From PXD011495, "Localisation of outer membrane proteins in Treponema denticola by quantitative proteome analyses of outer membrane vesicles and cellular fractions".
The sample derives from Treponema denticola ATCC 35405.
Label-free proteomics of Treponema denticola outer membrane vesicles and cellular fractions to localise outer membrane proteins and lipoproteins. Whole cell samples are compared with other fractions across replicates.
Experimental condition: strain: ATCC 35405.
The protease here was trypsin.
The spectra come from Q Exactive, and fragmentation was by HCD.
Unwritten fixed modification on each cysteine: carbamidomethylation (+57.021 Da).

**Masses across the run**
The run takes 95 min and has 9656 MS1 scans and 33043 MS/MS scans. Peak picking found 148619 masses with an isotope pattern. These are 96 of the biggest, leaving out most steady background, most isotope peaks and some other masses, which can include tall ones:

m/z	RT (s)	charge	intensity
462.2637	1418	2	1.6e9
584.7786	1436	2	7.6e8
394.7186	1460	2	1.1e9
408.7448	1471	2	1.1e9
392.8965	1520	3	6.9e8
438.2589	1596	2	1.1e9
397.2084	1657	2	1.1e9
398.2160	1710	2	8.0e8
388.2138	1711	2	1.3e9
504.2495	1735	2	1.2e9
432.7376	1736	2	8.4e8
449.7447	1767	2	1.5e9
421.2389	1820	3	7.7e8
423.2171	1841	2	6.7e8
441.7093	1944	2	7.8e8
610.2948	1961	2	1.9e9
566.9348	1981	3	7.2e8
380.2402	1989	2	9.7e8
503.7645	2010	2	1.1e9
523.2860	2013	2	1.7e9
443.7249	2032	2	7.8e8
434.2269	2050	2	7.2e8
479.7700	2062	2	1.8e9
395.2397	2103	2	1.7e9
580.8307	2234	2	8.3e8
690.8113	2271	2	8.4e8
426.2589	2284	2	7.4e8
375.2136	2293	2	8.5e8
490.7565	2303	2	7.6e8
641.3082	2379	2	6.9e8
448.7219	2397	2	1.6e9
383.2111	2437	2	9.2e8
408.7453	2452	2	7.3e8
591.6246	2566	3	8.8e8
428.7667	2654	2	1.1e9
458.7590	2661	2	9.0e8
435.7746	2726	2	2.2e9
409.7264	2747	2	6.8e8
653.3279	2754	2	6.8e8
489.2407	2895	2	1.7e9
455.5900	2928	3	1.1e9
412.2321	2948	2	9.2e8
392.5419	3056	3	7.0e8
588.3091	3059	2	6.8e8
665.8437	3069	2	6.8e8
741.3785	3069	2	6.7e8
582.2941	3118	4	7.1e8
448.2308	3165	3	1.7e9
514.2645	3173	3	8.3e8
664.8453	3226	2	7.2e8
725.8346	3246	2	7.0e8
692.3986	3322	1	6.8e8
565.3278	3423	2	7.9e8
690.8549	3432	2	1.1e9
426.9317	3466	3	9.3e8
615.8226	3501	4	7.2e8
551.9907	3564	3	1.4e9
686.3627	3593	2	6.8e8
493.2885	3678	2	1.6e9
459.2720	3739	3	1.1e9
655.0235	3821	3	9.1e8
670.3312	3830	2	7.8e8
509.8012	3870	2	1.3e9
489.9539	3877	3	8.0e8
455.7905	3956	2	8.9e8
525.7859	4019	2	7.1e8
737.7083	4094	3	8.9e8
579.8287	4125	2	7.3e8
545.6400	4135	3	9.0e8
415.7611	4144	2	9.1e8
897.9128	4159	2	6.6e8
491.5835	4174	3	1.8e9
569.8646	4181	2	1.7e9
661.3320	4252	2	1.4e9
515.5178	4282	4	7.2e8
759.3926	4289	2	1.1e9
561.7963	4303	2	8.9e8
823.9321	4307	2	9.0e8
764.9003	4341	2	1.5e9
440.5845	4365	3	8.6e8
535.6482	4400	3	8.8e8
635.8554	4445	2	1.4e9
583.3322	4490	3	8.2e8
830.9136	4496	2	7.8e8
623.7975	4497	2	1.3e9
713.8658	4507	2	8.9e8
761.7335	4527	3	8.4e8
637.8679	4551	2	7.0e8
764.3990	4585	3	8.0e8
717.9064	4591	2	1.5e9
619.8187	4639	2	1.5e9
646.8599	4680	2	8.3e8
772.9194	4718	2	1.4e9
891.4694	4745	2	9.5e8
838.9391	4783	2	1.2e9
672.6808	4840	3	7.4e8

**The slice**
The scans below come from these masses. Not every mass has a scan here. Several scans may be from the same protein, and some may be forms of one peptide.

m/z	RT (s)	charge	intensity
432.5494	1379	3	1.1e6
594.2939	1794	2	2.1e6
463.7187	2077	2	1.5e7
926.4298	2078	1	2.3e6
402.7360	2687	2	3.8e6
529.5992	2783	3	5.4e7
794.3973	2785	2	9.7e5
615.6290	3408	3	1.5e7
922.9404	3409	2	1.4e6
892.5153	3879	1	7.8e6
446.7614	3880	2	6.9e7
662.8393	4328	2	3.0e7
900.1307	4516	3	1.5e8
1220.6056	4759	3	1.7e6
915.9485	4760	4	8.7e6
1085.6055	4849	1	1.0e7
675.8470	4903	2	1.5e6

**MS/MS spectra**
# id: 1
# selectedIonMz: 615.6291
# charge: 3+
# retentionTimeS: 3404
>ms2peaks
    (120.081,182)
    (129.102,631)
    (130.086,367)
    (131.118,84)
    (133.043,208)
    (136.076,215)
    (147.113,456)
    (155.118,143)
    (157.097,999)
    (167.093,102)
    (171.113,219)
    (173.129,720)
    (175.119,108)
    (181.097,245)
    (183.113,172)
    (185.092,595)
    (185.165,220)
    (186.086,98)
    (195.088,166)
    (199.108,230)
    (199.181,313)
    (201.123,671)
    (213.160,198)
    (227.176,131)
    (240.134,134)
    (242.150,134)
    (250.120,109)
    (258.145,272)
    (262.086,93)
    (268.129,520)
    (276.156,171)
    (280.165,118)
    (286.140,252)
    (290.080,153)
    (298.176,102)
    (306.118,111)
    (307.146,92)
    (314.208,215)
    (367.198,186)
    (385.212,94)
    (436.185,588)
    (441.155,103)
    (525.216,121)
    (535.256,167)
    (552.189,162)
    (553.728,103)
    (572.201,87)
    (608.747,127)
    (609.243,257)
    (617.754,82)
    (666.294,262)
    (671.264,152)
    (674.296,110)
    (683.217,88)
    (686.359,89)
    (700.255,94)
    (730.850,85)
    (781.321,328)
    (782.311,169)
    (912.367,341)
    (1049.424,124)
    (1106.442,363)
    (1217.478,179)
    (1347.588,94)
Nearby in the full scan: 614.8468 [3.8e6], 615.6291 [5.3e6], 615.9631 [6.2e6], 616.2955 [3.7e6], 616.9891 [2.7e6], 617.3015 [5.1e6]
What it could be: {"SPTVIIQGHMDMVCEK": "almost certain"}
Peak annotations:
129.10 y1-H2O
130.09 y1-NH3
133.04 imm. C(cam)
147.11 y1
157.10 a2
167.09 internal-GH-CO
171.11 internal-PT-CO
173.13 internal-TV-CO
181.10 internal-PT-H2O
183.11 internal-TV-H2O
185.09 b2
185.17 internal-VI-CO
186.09 internal-QG
195.09 internal-GH
199.11 internal-PT
199.18 internal-II-CO
201.12 internal-TV
213.16 internal-VI
227.18 internal-II
242.15 internal-IQ
258.15 a3
262.09 internal-CE-CO
268.13 y4^2+
276.16 y2
280.17 internal-PTV-H2O
286.14 b3
290.08 internal-CE
298.18 internal-PTV
314.21 internal-TVI
367.20 b4-H2O
385.21 b4
436.19 y3
441.16 internal-GHMD
525.22 y8^2+
535.26 y4
553.73 y9^2+
608.75 y10-H2O^2+
609.24 y10-NH3^2+
617.75 y10^2+
666.29 y5
674.30 y11^2+
730.85 y12^2+
781.32 y6
912.37 y7
1049.42 y8
1106.44 y9
1217.48 y10-NH3
1347.59 y11

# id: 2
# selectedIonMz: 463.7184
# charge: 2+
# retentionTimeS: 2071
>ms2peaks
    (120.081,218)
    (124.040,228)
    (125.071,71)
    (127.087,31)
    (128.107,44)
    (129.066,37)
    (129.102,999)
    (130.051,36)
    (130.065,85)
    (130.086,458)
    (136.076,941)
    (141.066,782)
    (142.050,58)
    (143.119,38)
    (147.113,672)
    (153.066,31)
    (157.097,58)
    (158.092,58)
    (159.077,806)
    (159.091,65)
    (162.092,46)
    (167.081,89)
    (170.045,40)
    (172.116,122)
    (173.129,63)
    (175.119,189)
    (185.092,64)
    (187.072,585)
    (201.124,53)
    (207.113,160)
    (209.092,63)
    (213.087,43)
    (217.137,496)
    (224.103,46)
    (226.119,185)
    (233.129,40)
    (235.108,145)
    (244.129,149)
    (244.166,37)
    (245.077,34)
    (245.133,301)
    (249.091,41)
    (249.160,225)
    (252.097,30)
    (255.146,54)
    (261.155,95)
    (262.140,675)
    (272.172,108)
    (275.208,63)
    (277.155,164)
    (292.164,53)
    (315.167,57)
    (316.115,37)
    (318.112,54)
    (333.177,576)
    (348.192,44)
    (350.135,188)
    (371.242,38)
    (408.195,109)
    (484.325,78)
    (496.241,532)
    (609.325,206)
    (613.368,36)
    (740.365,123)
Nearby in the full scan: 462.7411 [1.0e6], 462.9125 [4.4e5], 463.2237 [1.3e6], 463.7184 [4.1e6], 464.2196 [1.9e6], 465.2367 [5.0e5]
What it could be: {"GEMLYADK": "almost certain"}
Peak annotations:
129.10 y1-H2O
130.09 y1-NH3
136.08 imm. Y
147.11 y1
159.08 a2
187.07 b2
207.11 internal-YA-CO
217.14 internal-ML-CO
235.11 internal-YA
244.13 y2-H2O
245.13 internal-ML
249.16 internal-LY-CO
262.14 y2
277.16 internal-LY
315.17 y3-H2O
318.11 b3
333.18 y3
348.19 internal-LYA
350.14 internal-YAD
408.20 internal-MLY
496.24 y4
609.33 y5
740.37 y6

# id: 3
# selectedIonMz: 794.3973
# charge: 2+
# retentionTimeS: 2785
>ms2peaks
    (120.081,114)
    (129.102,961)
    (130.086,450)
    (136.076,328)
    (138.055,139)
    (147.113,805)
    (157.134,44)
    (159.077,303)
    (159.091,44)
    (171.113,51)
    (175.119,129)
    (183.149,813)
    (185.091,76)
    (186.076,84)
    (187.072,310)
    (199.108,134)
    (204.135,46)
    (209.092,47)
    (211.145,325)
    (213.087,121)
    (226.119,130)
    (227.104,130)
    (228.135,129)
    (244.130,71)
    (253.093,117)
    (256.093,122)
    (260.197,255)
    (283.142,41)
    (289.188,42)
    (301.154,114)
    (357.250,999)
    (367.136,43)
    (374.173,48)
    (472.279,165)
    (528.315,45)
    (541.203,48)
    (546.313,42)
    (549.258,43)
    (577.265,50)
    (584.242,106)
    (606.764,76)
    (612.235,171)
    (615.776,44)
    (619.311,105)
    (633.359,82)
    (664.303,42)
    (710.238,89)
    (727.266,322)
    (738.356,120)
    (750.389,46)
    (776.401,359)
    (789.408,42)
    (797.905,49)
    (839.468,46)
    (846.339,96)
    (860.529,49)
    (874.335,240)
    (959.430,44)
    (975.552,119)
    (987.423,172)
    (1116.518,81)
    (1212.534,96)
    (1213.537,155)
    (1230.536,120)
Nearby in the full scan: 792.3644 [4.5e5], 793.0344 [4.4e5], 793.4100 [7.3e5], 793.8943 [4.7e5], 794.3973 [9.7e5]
What it could be: {"DASSNHDFLKDPIK via the M+1 peak": "almost certain"}
Peak annotations:
120.08 imm. F
129.10 y1-H2O
130.09 y1-NH3
147.11 y1
159.08 a2
183.15 internal-PI-CO
185.09 internal-DP-CO
187.07 b2
211.15 internal-PI
213.09 internal-DP
244.13 internal-KD
253.09 internal-HD
256.09 b3-H2O
260.20 y2
357.25 y3
367.14 internal-NHD
472.28 y4
549.26 b10-H2O^2+
584.24 a6
606.76 b11-H2O^2+
612.24 b6
615.78 b11^2+
664.30 b12^2+
710.24 b7-NH3
727.27 b7
846.34 a8
860.53 y7
874.34 b8
959.43 a9
975.55 y8
987.42 b9
1212.53 b11-H2O
1213.54 b11-H2O 13C
1230.54 b11

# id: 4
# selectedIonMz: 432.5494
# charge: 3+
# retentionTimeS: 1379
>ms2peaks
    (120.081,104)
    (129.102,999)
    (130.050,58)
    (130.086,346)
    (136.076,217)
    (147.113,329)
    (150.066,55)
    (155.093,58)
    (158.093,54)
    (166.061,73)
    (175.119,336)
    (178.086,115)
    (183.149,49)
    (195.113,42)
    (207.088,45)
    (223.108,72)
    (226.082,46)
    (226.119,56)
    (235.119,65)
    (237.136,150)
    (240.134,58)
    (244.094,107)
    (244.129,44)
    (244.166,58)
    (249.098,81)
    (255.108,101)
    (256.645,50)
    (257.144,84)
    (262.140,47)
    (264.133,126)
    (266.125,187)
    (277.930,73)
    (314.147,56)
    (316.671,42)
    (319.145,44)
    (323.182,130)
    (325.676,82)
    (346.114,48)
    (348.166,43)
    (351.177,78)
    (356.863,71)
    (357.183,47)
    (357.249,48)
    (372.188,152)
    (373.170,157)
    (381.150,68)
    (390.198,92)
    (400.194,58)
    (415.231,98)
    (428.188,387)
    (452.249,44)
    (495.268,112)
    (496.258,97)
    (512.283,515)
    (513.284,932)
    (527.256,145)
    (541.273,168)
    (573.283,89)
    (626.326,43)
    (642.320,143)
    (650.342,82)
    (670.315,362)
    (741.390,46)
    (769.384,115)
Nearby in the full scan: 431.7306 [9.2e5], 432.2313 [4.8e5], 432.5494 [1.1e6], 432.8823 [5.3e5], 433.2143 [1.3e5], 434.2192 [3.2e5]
What it could be: {"[Acetyl]-DRNLEVHQDK": "more likely than not"}
Peak annotations:
129.10 y1-H2O
130.05 a1
130.09 y1-NH3
147.11 y1
244.13 y2-H2O
262.14 y2
264.13 y4^2+
314.15 b2
372.19 y3-H2O
373.17 y3-NH3
381.15 internal-HQD
390.20 y3
400.19 a3
428.19 b3
527.26 y4
541.27 b4
626.33 y5
642.32 a5
670.32 b5
741.39 a6
769.38 b6

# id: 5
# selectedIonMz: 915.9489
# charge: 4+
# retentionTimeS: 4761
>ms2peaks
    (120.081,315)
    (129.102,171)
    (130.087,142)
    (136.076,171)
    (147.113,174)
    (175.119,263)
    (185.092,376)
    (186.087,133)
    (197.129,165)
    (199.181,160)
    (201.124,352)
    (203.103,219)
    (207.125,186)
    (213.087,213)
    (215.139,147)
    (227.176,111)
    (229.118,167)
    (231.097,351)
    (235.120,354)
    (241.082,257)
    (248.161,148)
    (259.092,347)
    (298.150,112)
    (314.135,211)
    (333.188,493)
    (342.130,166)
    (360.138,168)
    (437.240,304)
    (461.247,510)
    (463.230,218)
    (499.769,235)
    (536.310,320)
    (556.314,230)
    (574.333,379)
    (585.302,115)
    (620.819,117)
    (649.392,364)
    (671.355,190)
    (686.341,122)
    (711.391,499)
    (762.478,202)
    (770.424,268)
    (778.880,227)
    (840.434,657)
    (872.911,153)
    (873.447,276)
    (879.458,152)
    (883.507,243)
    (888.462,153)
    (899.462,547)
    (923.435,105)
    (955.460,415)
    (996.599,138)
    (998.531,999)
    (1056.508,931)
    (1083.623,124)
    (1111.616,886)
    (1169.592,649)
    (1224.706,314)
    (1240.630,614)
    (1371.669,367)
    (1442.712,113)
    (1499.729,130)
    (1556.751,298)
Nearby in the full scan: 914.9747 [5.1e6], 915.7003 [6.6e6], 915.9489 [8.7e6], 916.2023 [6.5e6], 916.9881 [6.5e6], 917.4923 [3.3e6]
What it could be: {"DIPHPPLEVLITTEEETGMGGAMALTDEHLQGTR via the M+2 peak": "almost certain"}
Peak annotations:
175.12 y1
185.09 internal-TT-H2O
186.09 internal-QG
197.13 internal-IT-H2O
199.18 internal-LI-CO
201.12 a2
203.10 internal-TT
207.13 internal-PH-CO
213.09 internal-TE-H2O
215.14 internal-IT
227.18 internal-LI
229.12 b2
231.10 internal-TE
235.12 internal-PH
241.08 internal-EE-H2O
259.09 internal-EE
333.19 y3
342.13 internal-TEE-H2O
360.14 internal-TEE
437.24 internal-PPLE
461.25 y4
463.23 b4
499.77 b9^2+
536.31 internal-PPLEV
556.31 b10^2+
574.33 y5
585.30 y10^2+
620.82 y11^2+
649.39 internal-PPLEVL
671.36 internal-PHPPLE
686.34 y12^2+
711.39 y6
770.42 b7
778.88 y15^2+
840.43 y7
872.91 y17^2+
899.46 b8
923.44 y18^2+
955.46 y8
998.53 b9
1056.51 y9
1083.62 a10
1111.62 b10
1169.59 y10
1224.71 b11
1240.63 y11
1371.67 y12
1442.71 y13
1499.73 y14
1556.75 y15

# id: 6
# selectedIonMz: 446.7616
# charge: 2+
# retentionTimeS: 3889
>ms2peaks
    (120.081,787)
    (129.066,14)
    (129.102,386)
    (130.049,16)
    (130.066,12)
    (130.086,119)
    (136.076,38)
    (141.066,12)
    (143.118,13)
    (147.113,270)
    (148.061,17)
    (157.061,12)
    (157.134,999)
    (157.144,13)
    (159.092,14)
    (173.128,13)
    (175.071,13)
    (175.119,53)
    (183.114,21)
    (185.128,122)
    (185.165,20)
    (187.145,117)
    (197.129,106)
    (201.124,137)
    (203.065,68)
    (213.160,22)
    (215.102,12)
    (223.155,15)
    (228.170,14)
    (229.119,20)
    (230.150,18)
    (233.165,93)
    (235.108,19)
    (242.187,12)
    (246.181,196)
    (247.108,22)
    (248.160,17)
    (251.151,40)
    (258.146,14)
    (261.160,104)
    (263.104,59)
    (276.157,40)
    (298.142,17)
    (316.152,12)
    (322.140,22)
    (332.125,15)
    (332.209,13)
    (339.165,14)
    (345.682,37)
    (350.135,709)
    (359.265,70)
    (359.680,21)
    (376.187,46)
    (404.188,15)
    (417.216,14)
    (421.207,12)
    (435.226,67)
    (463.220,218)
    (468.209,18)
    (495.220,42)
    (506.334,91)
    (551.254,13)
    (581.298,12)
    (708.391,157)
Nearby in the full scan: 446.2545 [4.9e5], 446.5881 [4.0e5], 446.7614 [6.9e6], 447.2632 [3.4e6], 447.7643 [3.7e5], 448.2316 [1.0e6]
What it could be: {"AISDFLVK": "highly likely"}
Peak annotations:
120.08 imm. F
129.10 y1-H2O
130.09 y1-NH3
147.11 y1
157.13 a2
173.13 internal-IS-CO
175.07 internal-SD-CO
183.11 internal-IS-H2O
185.13 b2
185.17 internal-LV-CO
201.12 internal-IS
203.07 internal-SD
213.16 internal-LV
228.17 y2-H2O
233.17 internal-FL-CO
235.11 internal-DF-CO
246.18 y2
261.16 internal-FL
263.10 internal-DF
298.14 internal-ISD-H2O
316.15 internal-ISD
332.13 internal-SDF-H2O
350.14 internal-SDF
359.27 y3
376.19 internal-DFL
463.22 internal-ISDF
506.33 y4
708.39 y6

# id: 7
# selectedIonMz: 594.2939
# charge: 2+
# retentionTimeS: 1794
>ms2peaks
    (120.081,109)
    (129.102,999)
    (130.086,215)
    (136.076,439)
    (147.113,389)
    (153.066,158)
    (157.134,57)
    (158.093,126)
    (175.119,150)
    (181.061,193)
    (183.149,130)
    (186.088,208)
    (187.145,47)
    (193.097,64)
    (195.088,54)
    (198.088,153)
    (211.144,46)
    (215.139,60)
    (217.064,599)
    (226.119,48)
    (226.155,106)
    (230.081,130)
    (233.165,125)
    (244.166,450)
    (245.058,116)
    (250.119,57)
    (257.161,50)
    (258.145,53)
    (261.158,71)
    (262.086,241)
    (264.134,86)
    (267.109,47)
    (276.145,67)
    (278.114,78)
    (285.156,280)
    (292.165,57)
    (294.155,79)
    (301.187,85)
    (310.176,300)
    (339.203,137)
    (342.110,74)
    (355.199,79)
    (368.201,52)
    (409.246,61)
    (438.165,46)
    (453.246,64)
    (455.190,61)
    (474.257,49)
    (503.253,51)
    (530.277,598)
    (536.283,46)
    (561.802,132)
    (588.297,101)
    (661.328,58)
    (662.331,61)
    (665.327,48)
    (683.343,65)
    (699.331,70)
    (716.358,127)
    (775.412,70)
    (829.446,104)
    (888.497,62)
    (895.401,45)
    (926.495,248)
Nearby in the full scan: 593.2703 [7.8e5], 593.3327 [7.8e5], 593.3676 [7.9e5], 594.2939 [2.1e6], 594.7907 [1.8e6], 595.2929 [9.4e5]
What it could be: {"M[Oxidation]NPLQNTEPK": "highly likely"}
Peak annotations:
129.10 y1-H2O
130.09 y1-NH3
147.11 y1
198.09 b2-CH4SO
226.16 y2-H2O
244.17 y2
245.06 b2-NH3
262.09 b2
339.20 internal-PLQ
342.11 b3-NH3
355.20 y3-H2O
453.25 internal-NPLQ
474.26 y4
536.28 b5-CH4SO
588.30 y5
699.33 y6-NH3
716.36 y6
829.45 y7
926.50 y8

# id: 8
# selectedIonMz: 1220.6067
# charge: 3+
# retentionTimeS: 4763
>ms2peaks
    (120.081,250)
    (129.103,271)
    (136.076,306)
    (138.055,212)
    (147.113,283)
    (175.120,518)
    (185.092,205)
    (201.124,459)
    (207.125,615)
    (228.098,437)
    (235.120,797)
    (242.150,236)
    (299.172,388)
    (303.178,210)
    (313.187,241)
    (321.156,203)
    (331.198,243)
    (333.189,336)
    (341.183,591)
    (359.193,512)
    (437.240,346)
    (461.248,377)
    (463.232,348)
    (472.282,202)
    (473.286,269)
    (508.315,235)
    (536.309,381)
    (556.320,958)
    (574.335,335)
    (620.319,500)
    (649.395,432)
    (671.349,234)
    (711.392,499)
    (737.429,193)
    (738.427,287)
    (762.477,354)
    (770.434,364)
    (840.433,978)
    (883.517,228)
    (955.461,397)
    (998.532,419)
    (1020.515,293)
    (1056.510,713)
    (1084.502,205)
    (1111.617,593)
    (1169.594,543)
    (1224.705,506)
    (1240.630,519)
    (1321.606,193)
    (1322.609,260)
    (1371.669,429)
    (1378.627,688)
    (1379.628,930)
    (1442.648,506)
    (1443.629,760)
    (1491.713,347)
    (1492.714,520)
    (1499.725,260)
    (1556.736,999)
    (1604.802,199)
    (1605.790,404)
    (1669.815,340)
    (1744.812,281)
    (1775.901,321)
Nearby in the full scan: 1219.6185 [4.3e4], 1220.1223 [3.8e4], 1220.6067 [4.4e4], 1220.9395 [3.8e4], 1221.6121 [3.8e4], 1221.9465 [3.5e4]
What it could be: {"DIPHPPLEVLITTEEETGMGGAMALTDEHLQGTR via the M+1 peak": "highly likely"}
Peak annotations:
175.12 y1
201.12 a2
207.13 internal-PH-CO
235.12 internal-PH
242.15 internal-LQ
299.17 internal-LQG
333.19 y3
437.24 internal-PPLE
461.25 y4
463.23 b4
536.31 internal-PPLEV
574.34 y5
649.40 internal-PPLEVL
671.35 internal-PHPPLE
711.39 y6
840.43 y7
955.46 y8
998.53 b9
1056.51 y9
1111.62 b10
1169.59 y10
1224.71 b11
1240.63 y11
1322.61 y25-NH3^2+
1371.67 y12
1492.71 y28-H2O^2+
1499.73 y14
1556.74 y15
1744.81 y17

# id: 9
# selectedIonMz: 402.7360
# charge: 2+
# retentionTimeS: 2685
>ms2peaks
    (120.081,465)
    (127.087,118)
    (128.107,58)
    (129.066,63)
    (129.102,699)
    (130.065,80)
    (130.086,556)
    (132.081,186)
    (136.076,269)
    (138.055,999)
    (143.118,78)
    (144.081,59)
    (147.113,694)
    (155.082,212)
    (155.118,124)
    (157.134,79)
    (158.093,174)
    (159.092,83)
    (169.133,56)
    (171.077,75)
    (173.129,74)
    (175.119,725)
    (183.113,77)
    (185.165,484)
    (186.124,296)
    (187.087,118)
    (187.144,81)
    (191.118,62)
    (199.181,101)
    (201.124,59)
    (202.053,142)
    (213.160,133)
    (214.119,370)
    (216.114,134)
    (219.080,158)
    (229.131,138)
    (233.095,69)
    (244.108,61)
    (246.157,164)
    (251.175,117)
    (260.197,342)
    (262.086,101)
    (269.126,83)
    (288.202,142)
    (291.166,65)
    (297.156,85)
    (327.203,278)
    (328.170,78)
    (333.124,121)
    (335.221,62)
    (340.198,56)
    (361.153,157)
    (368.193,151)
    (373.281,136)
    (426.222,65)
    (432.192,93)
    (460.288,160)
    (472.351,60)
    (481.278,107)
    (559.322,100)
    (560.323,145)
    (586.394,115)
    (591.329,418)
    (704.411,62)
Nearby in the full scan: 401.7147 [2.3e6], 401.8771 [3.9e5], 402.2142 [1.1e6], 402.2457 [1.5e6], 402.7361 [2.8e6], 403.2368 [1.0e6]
What it could be: {"AM[Oxidation]NVIIK": "almost certain"}
Peak annotations:
129.10 y1-H2O
130.09 y1-NH3
147.11 y1
155.08 b2-CH4SO
219.08 b2
260.20 y2
269.13 b3-CH4SO
333.12 b3
368.19 b4-CH4SO
373.28 y3
432.19 b4
472.35 y4
481.28 b5-CH4SO
586.39 y5

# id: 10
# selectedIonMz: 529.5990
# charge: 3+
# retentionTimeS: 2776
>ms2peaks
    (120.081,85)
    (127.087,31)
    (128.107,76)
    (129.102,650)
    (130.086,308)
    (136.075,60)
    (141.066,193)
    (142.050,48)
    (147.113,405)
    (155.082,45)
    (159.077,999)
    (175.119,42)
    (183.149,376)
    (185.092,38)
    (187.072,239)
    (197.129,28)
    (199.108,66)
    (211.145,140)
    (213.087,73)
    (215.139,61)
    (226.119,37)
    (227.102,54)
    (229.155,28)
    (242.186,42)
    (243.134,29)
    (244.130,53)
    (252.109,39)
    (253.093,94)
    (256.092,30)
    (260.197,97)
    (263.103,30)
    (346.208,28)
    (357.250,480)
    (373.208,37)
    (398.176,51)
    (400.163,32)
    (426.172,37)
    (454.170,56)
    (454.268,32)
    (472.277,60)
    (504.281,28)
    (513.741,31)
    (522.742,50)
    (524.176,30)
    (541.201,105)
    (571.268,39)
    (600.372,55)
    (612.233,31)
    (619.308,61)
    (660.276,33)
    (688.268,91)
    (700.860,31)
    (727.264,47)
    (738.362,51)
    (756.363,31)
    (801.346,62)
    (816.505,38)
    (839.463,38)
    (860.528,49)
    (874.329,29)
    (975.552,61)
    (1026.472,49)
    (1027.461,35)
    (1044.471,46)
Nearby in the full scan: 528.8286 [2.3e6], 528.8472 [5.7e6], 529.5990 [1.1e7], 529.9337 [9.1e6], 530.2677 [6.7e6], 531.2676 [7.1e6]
What it could be: {"DASSNHDFLKDPIK": "almost certain"}
Peak annotations:
120.08 imm. F
129.10 y1-H2O
130.09 y1-NH3
147.11 y1
159.08 a2
183.15 internal-PI-CO
185.09 internal-DP-CO
187.07 b2
211.15 internal-PI
213.09 internal-DP
242.19 y2-H2O
244.13 internal-KD
252.11 internal-NH
253.09 internal-HD
256.09 b3-H2O
260.20 y2
263.10 internal-DF
357.25 y3
400.16 internal-HDF
426.17 internal-SSNH
454.17 internal-SNHD
454.27 y4-H2O
472.28 y4
504.28 internal-DFLK
600.37 y5
612.23 b6
700.86 y12^2+
727.26 b7
860.53 y7
874.33 b8
975.55 y8

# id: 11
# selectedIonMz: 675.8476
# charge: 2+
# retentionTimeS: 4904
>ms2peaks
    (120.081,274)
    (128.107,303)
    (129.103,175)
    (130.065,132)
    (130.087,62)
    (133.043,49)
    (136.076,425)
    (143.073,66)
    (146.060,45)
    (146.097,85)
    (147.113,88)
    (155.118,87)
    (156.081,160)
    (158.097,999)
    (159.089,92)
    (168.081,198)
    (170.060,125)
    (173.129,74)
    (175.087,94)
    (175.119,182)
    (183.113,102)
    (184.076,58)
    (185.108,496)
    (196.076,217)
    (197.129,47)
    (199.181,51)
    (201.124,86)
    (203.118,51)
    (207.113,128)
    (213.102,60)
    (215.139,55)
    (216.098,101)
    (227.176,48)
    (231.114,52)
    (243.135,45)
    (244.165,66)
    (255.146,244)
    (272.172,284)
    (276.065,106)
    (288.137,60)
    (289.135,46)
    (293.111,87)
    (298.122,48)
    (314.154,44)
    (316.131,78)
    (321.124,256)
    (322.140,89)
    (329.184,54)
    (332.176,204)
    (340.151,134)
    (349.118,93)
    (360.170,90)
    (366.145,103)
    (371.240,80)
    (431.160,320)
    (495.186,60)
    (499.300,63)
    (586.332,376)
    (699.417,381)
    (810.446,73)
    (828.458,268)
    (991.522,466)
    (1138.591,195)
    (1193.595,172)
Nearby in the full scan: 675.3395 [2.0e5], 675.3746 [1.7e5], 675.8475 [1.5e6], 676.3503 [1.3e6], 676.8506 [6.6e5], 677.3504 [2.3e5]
What it could be: {"[Delta:H(2)C(2)]-WFYEISQVPR": "highly likely"}
Peak annotations:
120.08 imm. F
136.08 imm. Y
159.09 imm. W
173.13 internal-IS-CO
175.12 y1
183.11 internal-IS-H2O
185.11 a1
197.13 internal-VP
201.12 internal-IS
213.10 b1
215.14 internal-EI-CO
216.10 internal-SQ
243.14 internal-EI
255.15 y2-NH3
272.17 y2
329.18 internal-ISQ
332.18 a2
360.17 b2
371.24 y3
499.30 y4
586.33 y5
699.42 y6
810.45 y7-H2O
828.46 y7
991.52 y8
1138.59 y9

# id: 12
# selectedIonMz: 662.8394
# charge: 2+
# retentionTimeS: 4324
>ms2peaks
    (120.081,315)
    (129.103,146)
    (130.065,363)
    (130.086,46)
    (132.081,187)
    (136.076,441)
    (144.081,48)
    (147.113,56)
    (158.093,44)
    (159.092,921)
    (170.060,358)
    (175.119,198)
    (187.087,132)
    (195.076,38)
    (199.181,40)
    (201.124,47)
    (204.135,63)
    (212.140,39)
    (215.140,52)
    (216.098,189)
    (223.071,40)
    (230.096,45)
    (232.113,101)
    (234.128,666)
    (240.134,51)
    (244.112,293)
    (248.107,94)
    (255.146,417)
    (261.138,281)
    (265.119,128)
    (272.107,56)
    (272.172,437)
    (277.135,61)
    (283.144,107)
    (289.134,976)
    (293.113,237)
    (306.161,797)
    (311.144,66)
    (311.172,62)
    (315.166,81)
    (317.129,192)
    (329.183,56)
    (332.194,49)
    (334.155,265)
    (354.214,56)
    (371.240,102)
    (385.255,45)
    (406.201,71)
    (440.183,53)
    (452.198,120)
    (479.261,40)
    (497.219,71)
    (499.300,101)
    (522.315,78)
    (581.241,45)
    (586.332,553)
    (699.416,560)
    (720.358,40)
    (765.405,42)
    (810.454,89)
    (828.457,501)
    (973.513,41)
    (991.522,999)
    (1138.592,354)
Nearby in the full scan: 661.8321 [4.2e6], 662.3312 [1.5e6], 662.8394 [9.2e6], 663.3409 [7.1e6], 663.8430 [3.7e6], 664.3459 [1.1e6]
Relative to scan 11, this peptide measures about 26.02 Da lighter. Recurring here: that scan's y2, y3, y4, y5, y6, y7, y8 and y9. Moved by the same mass: that scan's b2 to 334.16.
What it could be: {"WFYEISQVPR": "almost certain"}
Peak annotations:
120.08 imm. F
136.08 imm. Y
158.09 y1-NH3
159.09 imm. W
175.12 y1
201.12 internal-IS
216.10 internal-SQ
255.15 y2-NH3
265.12 internal-YE-CO
272.17 y2
293.11 internal-YE
306.16 a2
311.17 internal-ISQ-H2O
315.17 internal-SQV
329.18 internal-ISQ
334.16 b2
354.21 y3-NH3
371.24 y3
406.20 internal-YEI
440.18 internal-FYE
497.22 b3
499.30 y4
586.33 y5
699.42 y6
810.45 y7-H2O
828.46 y7
973.51 y8-H2O
991.52 y8
1138.59 y9

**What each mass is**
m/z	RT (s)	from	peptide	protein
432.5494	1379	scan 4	[Acetyl]-DRNLEVHQDK (uncertain)	Cytosol non-specific dipeptidase (Q73KJ0), if the peptide is right
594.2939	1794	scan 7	M[Oxidation]NPLQNTEPK	Cytosol non-specific dipeptidase (Q73KJ0)
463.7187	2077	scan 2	GEMLYADK	Cytosol non-specific dipeptidase (Q73KJ0)
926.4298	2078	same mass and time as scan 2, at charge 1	GEMLYADK	Cytosol non-specific dipeptidase (Q73KJ0)
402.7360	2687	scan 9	AM[Oxidation]NVIIK	Cytosol non-specific dipeptidase (Q73KJ0)
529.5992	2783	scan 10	DASSNHDFLKDPIK	Cytosol non-specific dipeptidase (Q73KJ0)
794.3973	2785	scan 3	DASSNHDFLKDPIK via the M+1 peak	Cytosol non-specific dipeptidase (Q73KJ0)
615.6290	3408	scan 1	SPTVIIQGHMDMVCEK	Cytosol non-specific dipeptidase (Q73KJ0)
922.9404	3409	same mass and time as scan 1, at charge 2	SPTVIIQGHMDMVCEK	Cytosol non-specific dipeptidase (Q73KJ0)
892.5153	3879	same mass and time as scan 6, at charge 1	AISDFLVK	Cytosol non-specific dipeptidase (Q73KJ0)
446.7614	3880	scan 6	AISDFLVK	Cytosol non-specific dipeptidase (Q73KJ0)
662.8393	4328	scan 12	WFYEISQVPR	Cytosol non-specific dipeptidase (Q73KJ0)
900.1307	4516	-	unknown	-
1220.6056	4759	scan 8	DIPHPPLEVLITTEEETGMGGAMALTDEHLQGTR via the M+1 peak	Cytosol non-specific dipeptidase (Q73KJ0)
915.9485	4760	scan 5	DIPHPPLEVLITTEEETGMGGAMALTDEHLQGTR via the M+2 peak	Cytosol non-specific dipeptidase (Q73KJ0)
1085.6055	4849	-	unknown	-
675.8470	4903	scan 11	[Delta:H(2)C(2)]-WFYEISQVPR	Cytosol non-specific dipeptidase (Q73KJ0)

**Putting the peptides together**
- Scans 1, 2, 3, 5, 6, 7, 8, 9, 10, 11 and 12: 8 peptides of Cytosol non-specific dipeptidase (TDE_2228, Q73KJ0). These scans cover residues 1-10, 15-24, 31-38, 52-58, 68-97, 102-109 and 131-164 of its 481 residues. Scan 4 may belong here too.